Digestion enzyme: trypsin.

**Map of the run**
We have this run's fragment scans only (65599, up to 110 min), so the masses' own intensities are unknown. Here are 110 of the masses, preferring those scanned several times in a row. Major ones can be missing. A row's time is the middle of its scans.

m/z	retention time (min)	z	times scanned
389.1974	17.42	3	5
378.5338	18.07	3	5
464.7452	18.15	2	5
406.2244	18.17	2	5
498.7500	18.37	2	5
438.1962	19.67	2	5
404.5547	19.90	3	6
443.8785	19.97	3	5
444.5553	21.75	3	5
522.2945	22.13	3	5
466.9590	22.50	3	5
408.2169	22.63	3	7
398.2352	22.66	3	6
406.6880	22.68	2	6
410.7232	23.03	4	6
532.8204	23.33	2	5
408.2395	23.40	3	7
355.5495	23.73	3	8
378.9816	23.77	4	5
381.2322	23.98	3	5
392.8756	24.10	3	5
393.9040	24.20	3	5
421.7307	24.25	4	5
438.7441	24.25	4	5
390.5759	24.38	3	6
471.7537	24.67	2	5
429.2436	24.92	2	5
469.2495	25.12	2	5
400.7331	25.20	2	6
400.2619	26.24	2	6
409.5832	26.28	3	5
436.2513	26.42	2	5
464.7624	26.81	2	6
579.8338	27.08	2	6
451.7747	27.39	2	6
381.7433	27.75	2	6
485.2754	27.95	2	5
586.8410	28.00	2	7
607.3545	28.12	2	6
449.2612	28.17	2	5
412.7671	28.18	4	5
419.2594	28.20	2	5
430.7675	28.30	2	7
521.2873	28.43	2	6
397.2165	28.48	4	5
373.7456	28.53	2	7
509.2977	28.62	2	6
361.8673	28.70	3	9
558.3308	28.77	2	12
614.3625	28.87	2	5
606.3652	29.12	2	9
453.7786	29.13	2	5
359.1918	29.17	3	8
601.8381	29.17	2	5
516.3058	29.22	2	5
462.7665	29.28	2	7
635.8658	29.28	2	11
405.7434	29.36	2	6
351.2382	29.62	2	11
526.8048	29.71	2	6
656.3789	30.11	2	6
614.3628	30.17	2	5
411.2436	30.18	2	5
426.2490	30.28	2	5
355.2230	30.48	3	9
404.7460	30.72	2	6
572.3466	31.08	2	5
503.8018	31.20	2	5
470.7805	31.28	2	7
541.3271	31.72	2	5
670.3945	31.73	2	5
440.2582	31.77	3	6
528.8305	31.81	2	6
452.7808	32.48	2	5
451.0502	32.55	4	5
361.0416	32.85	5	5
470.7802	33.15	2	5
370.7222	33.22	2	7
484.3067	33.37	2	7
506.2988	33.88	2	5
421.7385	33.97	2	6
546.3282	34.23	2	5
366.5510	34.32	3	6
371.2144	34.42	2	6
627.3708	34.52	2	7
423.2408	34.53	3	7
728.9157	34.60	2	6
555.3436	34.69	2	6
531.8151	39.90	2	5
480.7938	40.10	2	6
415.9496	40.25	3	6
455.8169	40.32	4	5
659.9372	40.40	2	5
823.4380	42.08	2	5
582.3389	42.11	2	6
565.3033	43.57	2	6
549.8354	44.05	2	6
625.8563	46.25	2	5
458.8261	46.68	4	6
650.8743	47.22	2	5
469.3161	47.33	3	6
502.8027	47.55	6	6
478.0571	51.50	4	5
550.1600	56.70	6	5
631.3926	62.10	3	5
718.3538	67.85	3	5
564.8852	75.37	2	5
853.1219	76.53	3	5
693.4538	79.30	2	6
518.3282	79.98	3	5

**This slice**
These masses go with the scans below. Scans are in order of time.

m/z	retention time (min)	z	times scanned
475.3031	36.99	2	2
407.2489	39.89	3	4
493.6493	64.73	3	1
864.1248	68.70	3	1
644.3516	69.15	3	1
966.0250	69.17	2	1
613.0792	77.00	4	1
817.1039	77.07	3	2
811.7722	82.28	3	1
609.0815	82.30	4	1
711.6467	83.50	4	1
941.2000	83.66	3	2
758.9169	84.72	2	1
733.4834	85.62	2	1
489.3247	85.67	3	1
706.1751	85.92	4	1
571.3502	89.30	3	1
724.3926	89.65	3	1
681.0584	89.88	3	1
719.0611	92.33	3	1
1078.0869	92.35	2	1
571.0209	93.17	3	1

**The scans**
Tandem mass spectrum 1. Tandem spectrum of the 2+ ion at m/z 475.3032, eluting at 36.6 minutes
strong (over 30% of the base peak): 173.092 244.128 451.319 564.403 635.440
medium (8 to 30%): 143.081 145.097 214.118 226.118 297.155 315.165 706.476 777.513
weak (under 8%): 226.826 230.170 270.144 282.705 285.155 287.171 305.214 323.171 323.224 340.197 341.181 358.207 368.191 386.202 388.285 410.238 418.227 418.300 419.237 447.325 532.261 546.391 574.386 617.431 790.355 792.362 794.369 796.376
Best match: unidentified

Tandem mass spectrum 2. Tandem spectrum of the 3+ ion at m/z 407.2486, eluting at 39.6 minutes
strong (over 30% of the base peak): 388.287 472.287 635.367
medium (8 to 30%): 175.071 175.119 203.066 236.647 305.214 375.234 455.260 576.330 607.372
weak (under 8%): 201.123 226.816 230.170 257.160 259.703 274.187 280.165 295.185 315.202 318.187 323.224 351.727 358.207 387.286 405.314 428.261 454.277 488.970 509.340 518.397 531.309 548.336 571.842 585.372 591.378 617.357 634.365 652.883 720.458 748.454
Best match: SDK[TMTpro]IPTVR
Certainty: 99%
Ion assignments:
ion	m/z
a2	175.071
y1	175.119
int TV	201.123
b2	203.066
y4²⁺	236.647
y2-NH3	257.160
y2	274.187
whole tag	305.214
b3²⁺	318.187
y3-NH3	358.207
y3	375.234
y4-H2O	454.277
y4-NH3	455.260
y4	472.287
y6²⁺	509.340
int DK[TMTpro]	548.336
y5	585.372
a3	607.372
b3-H2O	617.357
b3	635.367
a4	720.458
b4	748.454

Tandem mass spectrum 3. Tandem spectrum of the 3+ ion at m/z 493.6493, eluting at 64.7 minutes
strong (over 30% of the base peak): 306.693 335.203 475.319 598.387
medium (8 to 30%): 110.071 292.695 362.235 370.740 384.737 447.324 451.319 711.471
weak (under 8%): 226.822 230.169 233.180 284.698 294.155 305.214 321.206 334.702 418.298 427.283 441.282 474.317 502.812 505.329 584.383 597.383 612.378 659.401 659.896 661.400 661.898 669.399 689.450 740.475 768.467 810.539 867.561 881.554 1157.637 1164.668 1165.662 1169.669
Best match: [TMTpro]-GLHGVIFK[TMTpro]
Certainty: 99%
Ion assignments:
ion	m/z
immonium H	110.071
int HGV	294.155
whole tag	305.214
b3²⁺	306.693
b4²⁺	335.203
b1	362.235
b5²⁺	384.737
b6²⁺	441.282
a2	447.324
y1	451.319
b2	475.319
y6²⁺	502.812
a3	584.383
y2	598.387
b3	612.378
b4	669.399
y3	711.471
a5	740.475
b5	768.467
y4	810.539
y5	867.561
b6	881.554

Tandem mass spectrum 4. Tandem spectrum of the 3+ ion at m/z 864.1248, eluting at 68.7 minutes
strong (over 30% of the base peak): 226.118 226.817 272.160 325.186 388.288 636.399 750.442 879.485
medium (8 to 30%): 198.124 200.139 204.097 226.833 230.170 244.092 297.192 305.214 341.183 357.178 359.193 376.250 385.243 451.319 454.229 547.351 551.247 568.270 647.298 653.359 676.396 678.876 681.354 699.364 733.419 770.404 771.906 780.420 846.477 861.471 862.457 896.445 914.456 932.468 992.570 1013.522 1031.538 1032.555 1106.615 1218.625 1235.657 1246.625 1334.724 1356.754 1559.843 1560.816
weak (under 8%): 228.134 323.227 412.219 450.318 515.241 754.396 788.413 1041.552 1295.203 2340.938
Best match: TGLLSSSAASGVPQVENLENK[TMTpro]GQ
Certainty: 99%
Ion assignments:
ion	m/z
int PQ-CO	198.124
int QV-CO	200.139
y2	204.097
int PQ	226.118
int QV	228.134
int EN	244.092
b3	272.160
whole tag	305.214
int VPQ	325.186
int SGVP	341.183
int QVE	357.178
b4	385.243
int PQVE	454.229
int NK[TMTpro]	547.351
int PQVEN	568.270
y3	636.399
int ENK[TMTpro]	676.396
int PQVENL	681.354
b8-H2O	699.364
y4-NH3	733.419
y4	750.442
b9-H2O	770.404
y11-NH3²⁺	771.906
y11²⁺	780.420
b9	788.413
y5-H2O	861.471
y5-NH3	862.457
y5	879.485
b11-H2O	914.456
b11	932.468
y6	992.570
b12-H2O	1013.522
b12	1031.538
y7	1106.615
y8-NH3	1218.625
y8	1235.657
y9	1334.724
y11	1559.843

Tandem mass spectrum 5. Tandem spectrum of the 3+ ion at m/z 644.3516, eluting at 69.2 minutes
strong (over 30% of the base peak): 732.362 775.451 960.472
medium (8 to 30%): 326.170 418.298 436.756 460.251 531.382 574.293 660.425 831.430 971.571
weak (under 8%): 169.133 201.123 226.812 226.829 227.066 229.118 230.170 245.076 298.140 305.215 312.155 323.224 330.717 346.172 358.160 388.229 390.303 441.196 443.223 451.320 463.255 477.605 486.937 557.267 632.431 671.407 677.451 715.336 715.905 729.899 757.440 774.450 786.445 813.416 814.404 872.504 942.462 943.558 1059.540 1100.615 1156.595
Best match: [TMTpro]-LLEDPVEVSANPSTR
Certainty: 99%
Ion assignments:
ion	m/z
int VE-CO	201.123
int ED-H2O	227.066
int VE	229.118
int ED	245.076
whole tag	305.215
int DPV	312.155
int PVE	326.170
y3-NH3	346.172
int LED	358.160
a1	390.303
b1	418.298
int EDPV	441.196
y4-NH3	443.223
y4	460.251
b2	531.382
y5-NH3	557.267
y5	574.293
a3	632.431
b3	660.425
y7-NH3	715.336
y7	732.362
b4-H2O	757.440
b4	775.451
y8-H2O	813.416
y8-NH3	814.404
y8	831.430
b5	872.504
y9-H2O	942.462
y9	960.472
b6	971.571
y10	1059.540
b7	1100.615
y11	1156.595

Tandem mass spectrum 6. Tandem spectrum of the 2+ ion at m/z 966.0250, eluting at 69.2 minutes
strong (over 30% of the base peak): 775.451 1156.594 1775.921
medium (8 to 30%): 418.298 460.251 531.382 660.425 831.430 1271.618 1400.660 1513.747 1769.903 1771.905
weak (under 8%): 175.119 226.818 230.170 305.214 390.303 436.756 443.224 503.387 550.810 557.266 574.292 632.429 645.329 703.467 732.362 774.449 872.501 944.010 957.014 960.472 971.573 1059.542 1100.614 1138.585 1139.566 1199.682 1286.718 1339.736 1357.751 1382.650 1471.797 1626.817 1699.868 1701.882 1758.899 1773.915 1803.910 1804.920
Same neutral mass as scan 5, at another charge and at about the same time. Recurring here: that scan's b7, y4, y5, y7, y8, y9, y10 and y11.
Best match: [TMTpro]-LLEDPVEVSANPSTR
Certainty: 99%
Ion assignments:
ion	m/z
y1	175.119
whole tag	305.214
a1	390.303
b1	418.298
y4-NH3	443.224
y4	460.251
a2	503.387
b2	531.382
y5-NH3	557.266
y5	574.292
a3	632.429
y6	645.329
b3	660.425
y7	732.362
b4	775.451
y8	831.430
b5	872.501
prec-H2O²⁺	957.014
y9	960.472
b6	971.573
y10	1059.542
b7	1100.614
y11-H2O	1138.585
y11-NH3	1139.566
y11	1156.594
b8	1199.682
y12	1271.618
b9	1286.718
b10-H2O	1339.736
b10	1357.751
y13-H2O	1382.650
y13	1400.660
b11	1471.797
y14	1513.747

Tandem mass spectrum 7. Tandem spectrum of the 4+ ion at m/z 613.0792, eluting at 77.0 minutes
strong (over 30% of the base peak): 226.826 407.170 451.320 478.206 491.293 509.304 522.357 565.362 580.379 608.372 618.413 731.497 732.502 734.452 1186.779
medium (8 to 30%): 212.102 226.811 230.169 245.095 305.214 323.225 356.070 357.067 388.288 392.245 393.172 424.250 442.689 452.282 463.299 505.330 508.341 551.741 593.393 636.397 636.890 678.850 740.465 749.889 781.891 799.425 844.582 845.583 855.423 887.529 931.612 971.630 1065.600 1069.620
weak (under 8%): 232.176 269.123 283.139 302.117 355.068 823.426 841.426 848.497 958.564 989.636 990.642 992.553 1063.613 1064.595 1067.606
Best match: [TMTpro]-FGVPM[Oxidation]GYGGPHAAFFAAK[TMTpro]
Certainty: 99%
Ion assignments:
ion	m/z
int GGP	212.102
int PM[Oxidation]G	302.117
whole tag	305.214
y1	451.320
b1	452.282
b2-H2O	491.293
y2-NH3	505.330
b2	509.304
y2	522.357
a3	580.379
y3	593.393
b3	608.372
y4	740.465
b13²⁺	781.891
y13²⁺	799.425
b14²⁺	855.423
y5	887.529
y6	958.564
Probably co-isolated: [TMTpro]-SILLLSGPNAGGK[TMTpro] (3+), giving y2 508.341, y3 565.362, b3 618.413, y4 636.397, b4 731.497, b5 844.582, b6 931.612

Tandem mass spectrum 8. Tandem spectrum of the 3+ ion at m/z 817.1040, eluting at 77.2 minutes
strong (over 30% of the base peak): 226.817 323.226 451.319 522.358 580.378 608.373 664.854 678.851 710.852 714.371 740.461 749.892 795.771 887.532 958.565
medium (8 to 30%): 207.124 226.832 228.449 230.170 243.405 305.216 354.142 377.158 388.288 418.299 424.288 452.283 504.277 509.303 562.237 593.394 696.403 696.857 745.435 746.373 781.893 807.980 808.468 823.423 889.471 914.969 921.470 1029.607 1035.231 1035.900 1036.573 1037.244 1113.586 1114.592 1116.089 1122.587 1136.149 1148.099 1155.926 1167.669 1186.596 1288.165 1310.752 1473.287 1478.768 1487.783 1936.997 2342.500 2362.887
The same neutral mass as scan 7, in a different charge state and at about the same time. Shared peaks include scan 7's b3, b13²⁺, y1, y2, y3, y4, y5 and y6.
Best match: [TMTpro]-FGVPM[Oxidation]GYGGPHAAFFAAK[TMTpro]
Certainty: 99%
Ion assignments:
ion	m/z
whole tag	305.216
a1	424.288
y1	451.319
b1	452.283
b2	509.303
y2	522.358
a3	580.378
y3	593.394
b3	608.373
b11²⁺	710.852
y4	740.461
b12²⁺	746.373
b13²⁺	781.893
prec-CH4SO³⁺	795.771
y5	887.532
y15-CH4SO²⁺	889.471
y15²⁺	921.470
y6	958.565
y7	1029.607
b9-CH4SO	1122.587
b9	1186.596

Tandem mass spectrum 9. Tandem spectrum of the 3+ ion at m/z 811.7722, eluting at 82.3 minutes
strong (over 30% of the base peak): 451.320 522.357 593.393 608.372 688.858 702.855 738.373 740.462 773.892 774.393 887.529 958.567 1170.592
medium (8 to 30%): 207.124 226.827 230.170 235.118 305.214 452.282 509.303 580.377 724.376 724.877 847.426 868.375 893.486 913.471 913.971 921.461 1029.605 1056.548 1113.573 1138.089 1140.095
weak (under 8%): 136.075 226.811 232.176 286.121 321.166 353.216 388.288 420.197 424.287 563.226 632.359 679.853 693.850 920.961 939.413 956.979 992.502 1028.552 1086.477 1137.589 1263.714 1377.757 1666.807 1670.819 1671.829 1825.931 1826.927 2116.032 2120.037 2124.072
Relative to scan 7, the neutral mass is about 15.99 Da lighter. The peaks in common include scan 7's b2, b3, y1, y2, y3, y4, y5 and y6. Moved by the same mass, divided by the ion's charge: that scan's b13²⁺ to 773.892, b14²⁺ to 847.426.
Best match: [TMTpro]-FGVPMGYGGPHAAFFAAK[TMTpro]
Certainty: 99%
Ion assignments:
ion	m/z
immonium Y	136.075
int PH-CO	207.124
int PH	235.118
int PMG	286.121
whole tag	305.214
a1	424.287
y1	451.320
b1	452.282
b2	509.303
y2	522.357
int PMGYGG	563.226
a3	580.377
y3	593.393
b3	608.372
y9²⁺	632.359
b11-H2O²⁺	693.850
b11²⁺	702.855
b12²⁺	738.373
y4	740.462
b13²⁺	773.892
b13²⁺ isotope	774.393
b14²⁺	847.426
y5	887.529
b6	893.486
y15²⁺	913.471
y15²⁺ isotope	913.971
b15²⁺	920.961
b15²⁺ isotope	921.461
y6	958.567
a7	1028.552
y7	1029.605
b7	1056.548
b8	1113.573
b9	1170.592
y9	1263.714
y11	1377.757
y15	1825.931
y15 isotope	1826.927

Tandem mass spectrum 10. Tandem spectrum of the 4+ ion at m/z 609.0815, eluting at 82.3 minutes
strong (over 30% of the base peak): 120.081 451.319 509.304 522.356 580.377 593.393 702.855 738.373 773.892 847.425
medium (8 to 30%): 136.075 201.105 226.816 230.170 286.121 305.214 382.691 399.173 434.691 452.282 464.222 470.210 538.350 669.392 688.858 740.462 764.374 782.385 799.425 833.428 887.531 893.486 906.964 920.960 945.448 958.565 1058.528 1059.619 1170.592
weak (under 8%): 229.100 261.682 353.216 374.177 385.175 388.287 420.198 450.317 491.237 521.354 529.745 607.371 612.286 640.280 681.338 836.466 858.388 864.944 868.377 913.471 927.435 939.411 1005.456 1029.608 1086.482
The same neutral mass as scan 9, in a different charge state and at about the same time. Shared peaks include scan 9's y1, y2, y3, y4, y5, y6, y7 and y15²⁺.
Best match: [TMTpro]-FGVPMGYGGPHAAFFAAK[TMTpro]
Certainty: 99%
Ion assignments:
ion	m/z
immonium F	120.081
immonium Y	136.075
int PM-CO	201.105
int PM	229.100
y2²⁺	261.682
int PMG	286.121
whole tag	305.214
y1	451.319
b1	452.282
b2	509.304
y2	522.356
a3	580.377
y3	593.393
b11²⁺	702.855
b12²⁺	738.373
y4	740.462
b13²⁺	773.892
y13²⁺	799.425
b5	836.466
b14²⁺	847.425
y14²⁺	864.944
y5	887.531
b6	893.486
y15²⁺	913.471
b15²⁺	920.960
y6	958.565
y7	1029.608
b9	1170.592

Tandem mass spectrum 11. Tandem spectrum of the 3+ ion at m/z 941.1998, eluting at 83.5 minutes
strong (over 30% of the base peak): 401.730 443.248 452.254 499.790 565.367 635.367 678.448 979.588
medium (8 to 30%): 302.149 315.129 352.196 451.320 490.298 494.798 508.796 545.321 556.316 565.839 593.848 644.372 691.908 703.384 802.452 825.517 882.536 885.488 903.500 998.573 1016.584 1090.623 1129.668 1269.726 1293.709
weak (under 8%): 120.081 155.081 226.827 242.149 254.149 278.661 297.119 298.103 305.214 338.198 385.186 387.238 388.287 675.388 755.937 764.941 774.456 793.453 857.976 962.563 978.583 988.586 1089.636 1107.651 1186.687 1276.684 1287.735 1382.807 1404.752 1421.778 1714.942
Best match: [TMTpro]-NHFVTILGTIQGEQPGFINK[TMTpro]
Certainty: 99%
Ion assignments:
ion	m/z
immonium F	120.081
int PG	155.081
int IQ	242.149
b2²⁺	278.661
int QGE-H2O	297.119
int PGF	302.149
whole tag	305.214
int QGE	315.129
b3²⁺	352.196
b4²⁺	401.730
b5-H2O²⁺	443.248
y1	451.320
b5²⁺	452.254
y6²⁺	490.298
b6-H2O²⁺	499.790
b6²⁺	508.796
b2	556.316
y2	565.367
b8²⁺	593.848
b9-H2O²⁺	635.367
b9²⁺	644.372
a3	675.388
y3	678.448
b10-H2O²⁺	691.908
b3	703.384
b11-H2O²⁺	755.937
b11²⁺	764.941
a4	774.456
b12²⁺	793.453
b4	802.452
y4	825.517
b13²⁺	857.976
y5	882.536
b5-H2O	885.488
b5	903.500
y6-NH3	962.563
y6	979.588
a6	988.586
b6-H2O	998.573
b6	1016.584
y7-NH3	1090.623
y7	1107.651
b7	1129.668
b8	1186.687
b9-H2O	1269.726
y9-NH3	1276.684
b9	1287.735
y9	1293.709
b10-H2O	1382.807
y10-NH3	1404.752
y10	1421.778
b13	1714.942

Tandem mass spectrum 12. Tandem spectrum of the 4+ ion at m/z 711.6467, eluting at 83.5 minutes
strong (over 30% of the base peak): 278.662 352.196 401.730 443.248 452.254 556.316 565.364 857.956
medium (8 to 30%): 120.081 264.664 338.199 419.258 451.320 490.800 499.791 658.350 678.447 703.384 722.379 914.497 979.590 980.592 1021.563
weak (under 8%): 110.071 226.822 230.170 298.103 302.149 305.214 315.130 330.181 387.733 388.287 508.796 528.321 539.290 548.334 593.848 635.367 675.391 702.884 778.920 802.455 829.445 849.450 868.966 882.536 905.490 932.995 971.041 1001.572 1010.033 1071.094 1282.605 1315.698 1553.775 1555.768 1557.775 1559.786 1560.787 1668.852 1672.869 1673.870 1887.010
Relative to scan 11, the neutral mass is about 21.98 Da heavier. Shared peaks include that scan's b5²⁺, b6²⁺, b8²⁺, y1, y2, y3, y5 and y6. Moved by the same mass, divided by the ion's charge: scan 11's b13²⁺ to 868.966, y9 to 1315.698.
Best match: [TMTpro]-NHFVTILGTIQGEQPGFINK[TMTpro] plus a sodium ion in place of a proton (+21.982 Da), site not determined
Certainty: 90%
Ion assignments:
ion	m/z
immonium H	110.071
immonium F	120.081
b2²⁺	278.662
int PGF	302.149
whole tag	305.214
b3²⁺	352.196
b4²⁺	401.730
b1	419.258
b5-H2O²⁺	443.248
y1	451.320
b5²⁺	452.254
b6-H2O²⁺	499.791
b6²⁺	508.796
a2	528.321
b2-NH3	539.290
y2-NH3	548.334
b2	556.316
y2	565.364
b8²⁺	593.848
b9-H2O²⁺	635.367
y9²⁺	658.350
a3	675.391
y3	678.447
b3	703.384
y10²⁺	722.379
y11²⁺	778.920
b4	802.455
y12²⁺	829.445
y13-NH3²⁺	849.450
y13²⁺	857.956
b13²⁺	868.966
y5	882.536
y14-H2O²⁺	905.490
y14²⁺	914.497
b14²⁺	932.995
y15²⁺	971.041
y6	979.590
b16²⁺	1010.033
y16²⁺	1021.563
y17²⁺	1071.094
y9	1315.698

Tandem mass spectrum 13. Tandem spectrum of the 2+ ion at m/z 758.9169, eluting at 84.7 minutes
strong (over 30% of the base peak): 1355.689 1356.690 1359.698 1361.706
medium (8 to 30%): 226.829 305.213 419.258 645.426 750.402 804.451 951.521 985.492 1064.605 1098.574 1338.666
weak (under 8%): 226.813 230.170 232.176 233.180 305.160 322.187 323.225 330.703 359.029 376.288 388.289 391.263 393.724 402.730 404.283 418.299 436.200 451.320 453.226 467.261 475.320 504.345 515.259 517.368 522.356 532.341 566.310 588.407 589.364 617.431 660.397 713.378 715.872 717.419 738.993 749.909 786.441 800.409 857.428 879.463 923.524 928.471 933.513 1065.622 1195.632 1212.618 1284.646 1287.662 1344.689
Best match: [TMTpro]-NLGAGSFLMFR
Certainty: 99%
Ion assignments:
ion	m/z
y2-NH3	305.160
whole tag	305.213
y2	322.187
a1	391.263
b1	419.258
y3-NH3	436.200
y3	453.226
a2	504.345
b2	532.341
y4	566.310
b3	589.364
b4	660.397
y5	713.378
b5	717.419
prec-H2O²⁺	749.909
prec-NH3²⁺	750.402
b6-H2O	786.441
y6	800.409
b6	804.451
y7	857.428
a7	923.524
y8	928.471
b7-H2O	933.513
b7	951.521
y9	985.492
b8	1064.605
y10	1098.574
b9	1195.632

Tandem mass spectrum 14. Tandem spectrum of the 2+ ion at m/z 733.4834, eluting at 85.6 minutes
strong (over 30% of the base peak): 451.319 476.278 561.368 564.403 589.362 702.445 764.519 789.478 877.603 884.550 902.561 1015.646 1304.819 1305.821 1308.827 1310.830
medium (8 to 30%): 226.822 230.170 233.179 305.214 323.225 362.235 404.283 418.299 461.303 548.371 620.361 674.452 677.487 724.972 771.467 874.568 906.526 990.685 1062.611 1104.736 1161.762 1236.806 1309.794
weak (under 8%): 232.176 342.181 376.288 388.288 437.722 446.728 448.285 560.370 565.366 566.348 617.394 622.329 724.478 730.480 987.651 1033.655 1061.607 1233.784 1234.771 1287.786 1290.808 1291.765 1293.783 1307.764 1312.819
Best match: [TMTpro]-GNILSLIK[TMTpro]
Certainty: 99%
Ion assignments:
ion	m/z
whole tag	305.214
b1	362.235
a2	448.285
y1	451.319
b2	476.278
a3	561.368
y2	564.403
b3	589.362
a4	674.452
y3	677.487
b4	702.445
prec-H2O²⁺	724.478
prec-NH3²⁺	724.972
y4	764.519
b5-H2O	771.467
b5	789.478
a6	874.568
y5	877.603
b6-H2O	884.550
b6	902.561
a7	987.651
y6	990.685
b7	1015.646
y7	1104.736
Probably co-isolated: [TMTpro]-VGVGLISAFAAR (2+), giving b2 461.303, b3 560.370, b4 617.394, y6 622.329, b5 730.480, y11 1061.607

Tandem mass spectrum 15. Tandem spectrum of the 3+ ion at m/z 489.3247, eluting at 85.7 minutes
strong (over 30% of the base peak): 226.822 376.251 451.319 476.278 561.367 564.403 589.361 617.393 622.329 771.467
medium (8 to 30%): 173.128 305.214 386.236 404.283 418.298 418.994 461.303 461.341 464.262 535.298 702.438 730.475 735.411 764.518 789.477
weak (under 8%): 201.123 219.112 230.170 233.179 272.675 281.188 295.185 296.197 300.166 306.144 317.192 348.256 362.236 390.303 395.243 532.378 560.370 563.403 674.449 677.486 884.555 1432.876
Same neutral mass as scan 14, at another charge and at about the same time. Shared peaks include scan 14's b1, b2, b3, b5, y1, y2, y3 and y4.
Best match: [TMTpro]-GNILSLIK[TMTpro]
Certainty: 99%
Ion assignments:
ion	m/z
int LS-CO	173.128
int LS	201.123
whole tag	305.214
b1	362.236
y1	451.319
b2	476.278
a3	561.367
y2	564.403
b3	589.361
y3	677.486
y4	764.518
b5-H2O	771.467
b5	789.477
b6-H2O	884.555

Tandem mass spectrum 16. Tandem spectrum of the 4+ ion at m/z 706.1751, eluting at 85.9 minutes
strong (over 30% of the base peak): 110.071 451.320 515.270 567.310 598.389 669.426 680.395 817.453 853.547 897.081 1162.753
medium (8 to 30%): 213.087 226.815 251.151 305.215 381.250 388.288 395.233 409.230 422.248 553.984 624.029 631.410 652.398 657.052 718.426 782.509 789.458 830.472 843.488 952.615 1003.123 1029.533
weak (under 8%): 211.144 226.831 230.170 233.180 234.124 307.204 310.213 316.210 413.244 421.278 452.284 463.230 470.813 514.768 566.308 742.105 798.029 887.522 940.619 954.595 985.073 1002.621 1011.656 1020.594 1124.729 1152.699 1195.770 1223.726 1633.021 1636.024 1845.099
Best match: [TMTpro]-FDLHPDPTK[TMTpro]PLVALAFK[TMTpro]
Certainty: 99%
Ion assignments:
ion	m/z
immonium H	110.071
int PL	211.144
int PD	213.087
int LH	251.151
whole tag	305.215
int PLV	310.213
int PLVA	381.250
b4²⁺	409.230
y1	451.320
b1	452.284
int DLHP	463.230
b6²⁺	515.270
b9³⁺	553.984
b2	567.310
y2	598.389
b11³⁺	624.029
int PTK[TMTpro]	631.410
a3	652.398
b12³⁺	657.052
y3	669.426
b3	680.395
b14³⁺	718.426
b15³⁺	742.105
y4	782.509
a4	789.458
y9²⁺	798.029
b4	817.453
b9²⁺	830.472
int PDPTK[TMTpro]	843.488
y5	853.547
y11²⁺	897.081
int PTK[TMTpro]PLV	940.619
y6	952.615
y12²⁺	954.595
b12²⁺	985.073
y13²⁺	1003.123
b13²⁺	1020.594
b6	1029.533
y8	1162.753

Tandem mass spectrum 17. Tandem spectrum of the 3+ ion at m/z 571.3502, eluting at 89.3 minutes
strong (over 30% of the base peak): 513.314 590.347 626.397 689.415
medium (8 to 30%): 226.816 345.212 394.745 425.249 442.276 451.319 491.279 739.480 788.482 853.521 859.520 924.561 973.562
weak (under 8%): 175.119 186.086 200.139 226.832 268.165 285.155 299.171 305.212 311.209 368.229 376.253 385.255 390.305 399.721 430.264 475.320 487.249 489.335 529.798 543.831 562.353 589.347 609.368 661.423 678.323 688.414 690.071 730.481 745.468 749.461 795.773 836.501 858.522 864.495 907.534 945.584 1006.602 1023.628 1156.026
Best match: [TMTpro]-ADVVVANILAGPLR
Certainty: 99%
Ion assignments:
ion	m/z
y1	175.119
int AN	186.086
int GPL	268.165
int VAN	285.155
int ANI	299.171
whole tag	305.212
y3-NH3	368.229
b1	376.253
y3	385.255
y4-NH3	425.249
y4	442.276
b2	491.279
y5	513.314
a3	562.353
b3	590.347
y6-NH3	609.368
y6	626.397
a4	661.423
b4	689.415
y7	739.480
b5	788.482
y8-NH3	836.501
y8	853.521
b6	859.520
y9-NH3	907.534
y9	924.561
b7	973.562
y10-NH3	1006.602
y10	1023.628

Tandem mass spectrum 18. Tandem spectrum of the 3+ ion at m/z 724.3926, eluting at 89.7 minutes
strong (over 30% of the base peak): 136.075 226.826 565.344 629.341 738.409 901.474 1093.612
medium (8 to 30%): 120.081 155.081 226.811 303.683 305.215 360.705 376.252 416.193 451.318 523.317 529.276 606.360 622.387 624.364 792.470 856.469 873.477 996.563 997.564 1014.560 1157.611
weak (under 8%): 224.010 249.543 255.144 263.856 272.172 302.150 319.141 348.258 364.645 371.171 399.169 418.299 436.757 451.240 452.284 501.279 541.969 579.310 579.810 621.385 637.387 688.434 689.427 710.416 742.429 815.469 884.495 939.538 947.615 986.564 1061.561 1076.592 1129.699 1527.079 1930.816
Best match: [TMTpro]-AFTNYLPGFNIPM[Oxidation]LPR
Certainty: 99%
Ion assignments:
ion	m/z
immonium F	120.081
immonium Y	136.075
int PG	155.081
y2-NH3	255.144
y2	272.172
int PGF	302.150
whole tag	305.215
int GFN	319.141
a1	348.258
b1	376.252
int PGFN	416.193
b2	523.317
int PGFNI	529.276
y5-CH4SO	565.344
y10²⁺	579.310
y10²⁺ isotope	579.810
b3-H2O	606.360
b3	624.364
y5	629.341
a4	710.416
b4	738.409
y6	742.429
y7-CH4SO	792.470
y7	856.469
a5	873.477
b5	901.474
y8-CH4SO	939.538
a6	986.564
y9-CH4SO	996.563
y9-CH4SO isotope	997.564
b6	1014.560
b7-H2O	1093.612
y10	1157.611

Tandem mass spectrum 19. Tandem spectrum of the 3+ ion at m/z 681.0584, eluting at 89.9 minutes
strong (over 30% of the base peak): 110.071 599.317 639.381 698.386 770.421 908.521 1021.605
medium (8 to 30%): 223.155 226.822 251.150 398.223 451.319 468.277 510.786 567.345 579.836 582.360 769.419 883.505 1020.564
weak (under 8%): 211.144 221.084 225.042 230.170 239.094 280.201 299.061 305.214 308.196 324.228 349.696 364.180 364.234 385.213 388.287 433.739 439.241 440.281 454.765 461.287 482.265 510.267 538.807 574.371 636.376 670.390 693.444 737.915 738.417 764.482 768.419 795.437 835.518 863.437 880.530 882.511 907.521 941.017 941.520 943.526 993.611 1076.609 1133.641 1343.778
Best match: [TMTpro]-YMVPLIHLMGMK[TMTpro]
Certainty: 99%
Ion assignments:
ion	m/z
immonium H	110.071
int PL	211.144
int IH-CO	223.155
int IH	251.150
whole tag	305.214
int PLI	324.228
int LIH	364.234
y5-NH3²⁺	433.739
a1	440.281
y1	451.319
int PLIH	461.287
b1	468.277
y6²⁺	510.786
int PLIHL	574.371
b7²⁺	579.836
y2	582.360
b2	599.317
b8²⁺	636.376
y3	639.381
a3	670.390
b3	698.386
y4	770.421
b4	795.437
a5	880.530
y5	883.505
b5	908.521
a6	993.611
y6	1020.564
b6	1021.605
y7	1133.641
y9	1343.778

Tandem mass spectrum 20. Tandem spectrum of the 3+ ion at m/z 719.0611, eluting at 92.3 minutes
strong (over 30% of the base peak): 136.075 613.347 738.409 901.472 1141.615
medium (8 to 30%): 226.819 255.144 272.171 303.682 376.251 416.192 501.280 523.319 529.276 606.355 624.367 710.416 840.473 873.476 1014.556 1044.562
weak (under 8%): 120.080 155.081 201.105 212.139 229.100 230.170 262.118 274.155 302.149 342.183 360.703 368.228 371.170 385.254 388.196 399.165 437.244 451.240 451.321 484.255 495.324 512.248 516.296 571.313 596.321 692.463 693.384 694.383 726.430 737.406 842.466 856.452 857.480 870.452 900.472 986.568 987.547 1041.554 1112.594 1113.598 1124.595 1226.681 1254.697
Against scan 18, the neutral mass is about 15.99 Da lighter. Recurring here: scan 18's b1, b2, b3, b4, b5, b6 and y2. Shifted by that mass, divided by the ion's charge: scan 18's y5 to 613.347, y6 to 726.430, y7 to 840.473, y10 to 1141.615, y10²⁺ to 571.313.
Best match: [TMTpro]-AFTNYLPGFNIPMLPR
Certainty: 99%
Ion assignments:
ion	m/z
immonium F	120.080
immonium Y	136.075
int PG	155.081
int PM-CO	201.105
int PM	229.100
y2-NH3	255.144
int FN	262.118
y2	272.171
int PGF	302.149
int IPM	342.183
y3-NH3	368.228
b1	376.251
y3	385.254
int PGFN	416.192
a2	495.324
y4	516.296
b2	523.319
int PGFNI	529.276
y10²⁺	571.313
y5-NH3	596.321
b3-H2O	606.355
y5	613.347
b3	624.367
a4	710.416
y6	726.430
b4	738.409
y7	840.473
a5	873.476
b5	901.472
y8	987.547
b6	1014.556
y9	1044.562
y10-NH3	1124.595
y10	1141.615
y11	1254.697

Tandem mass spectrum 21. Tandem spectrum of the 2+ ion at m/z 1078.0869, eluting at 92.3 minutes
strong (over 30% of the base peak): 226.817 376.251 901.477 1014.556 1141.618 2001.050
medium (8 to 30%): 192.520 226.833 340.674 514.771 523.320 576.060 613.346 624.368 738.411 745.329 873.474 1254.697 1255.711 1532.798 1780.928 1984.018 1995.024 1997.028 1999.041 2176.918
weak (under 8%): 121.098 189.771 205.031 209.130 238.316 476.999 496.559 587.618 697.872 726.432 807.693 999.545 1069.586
Same neutral mass as scan 20, at another charge and at about the same time. Recurring here: that scan's b3, b4, b5, b6, y5, y6, y10 and y11.
Best match: [TMTpro]-AFTNYLPGFNIPMLPR
Certainty: 99%
Ion assignments:
ion	m/z
b1	376.251
b2	523.320
y5	613.346
b3	624.368
y6	726.432
b4	738.411
a5	873.474
b5	901.477
b6	1014.556
y10	1141.618
y11	1254.697

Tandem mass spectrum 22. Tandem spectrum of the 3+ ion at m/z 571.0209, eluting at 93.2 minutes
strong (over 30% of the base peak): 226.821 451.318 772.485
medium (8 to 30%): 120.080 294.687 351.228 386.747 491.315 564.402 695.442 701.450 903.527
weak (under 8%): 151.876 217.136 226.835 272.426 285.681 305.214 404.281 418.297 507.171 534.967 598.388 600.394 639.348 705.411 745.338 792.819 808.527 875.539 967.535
Best match: [TMTpro]-VSPLAMLMLK[TMTpro]
Certainty: 99%
Ion assignments:
ion	m/z
whole tag	305.214
b1	404.281
y1	451.318
b2	491.315
y2	564.402
y3	695.442
b4	701.450
b5	772.485
y4	808.527
b6	903.527

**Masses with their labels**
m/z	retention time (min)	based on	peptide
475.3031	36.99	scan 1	unassigned
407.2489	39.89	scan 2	SDK[TMTpro]IPTVR
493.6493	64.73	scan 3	[TMTpro]-GLHGVIFK[TMTpro]
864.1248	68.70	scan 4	TGLLSSSAASGVPQVENLENK[TMTpro]GQ
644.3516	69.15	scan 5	[TMTpro]-LLEDPVEVSANPSTR
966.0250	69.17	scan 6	[TMTpro]-LLEDPVEVSANPSTR
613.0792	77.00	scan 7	[TMTpro]-FGVPM[Oxidation]GYGGPHAAFFAAK[TMTpro]
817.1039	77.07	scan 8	[TMTpro]-FGVPM[Oxidation]GYGGPHAAFFAAK[TMTpro]
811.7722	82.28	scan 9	[TMTpro]-FGVPMGYGGPHAAFFAAK[TMTpro]
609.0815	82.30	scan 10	[TMTpro]-FGVPMGYGGPHAAFFAAK[TMTpro]
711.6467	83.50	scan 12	[TMTpro]-NHFVTILGTIQGEQPGFINK[TMTpro] with a sodium ion in place of a proton (+21.982 Da) (unlocalised)
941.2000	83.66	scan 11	[TMTpro]-NHFVTILGTIQGEQPGFINK[TMTpro]
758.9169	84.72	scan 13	[TMTpro]-NLGAGSFLMFR
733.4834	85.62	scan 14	[TMTpro]-GNILSLIK[TMTpro]
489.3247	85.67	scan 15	[TMTpro]-GNILSLIK[TMTpro]
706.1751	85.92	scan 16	[TMTpro]-FDLHPDPTK[TMTpro]PLVALAFK[TMTpro]
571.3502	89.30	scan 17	[TMTpro]-ADVVVANILAGPLR
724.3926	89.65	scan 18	[TMTpro]-AFTNYLPGFNIPM[Oxidation]LPR
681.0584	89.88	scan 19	[TMTpro]-YMVPLIHLMGMK[TMTpro]
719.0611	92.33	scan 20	[TMTpro]-AFTNYLPGFNIPMLPR
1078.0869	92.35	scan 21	[TMTpro]-AFTNYLPGFNIPMLPR
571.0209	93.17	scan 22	[TMTpro]-VSPLAMLMLK[TMTpro]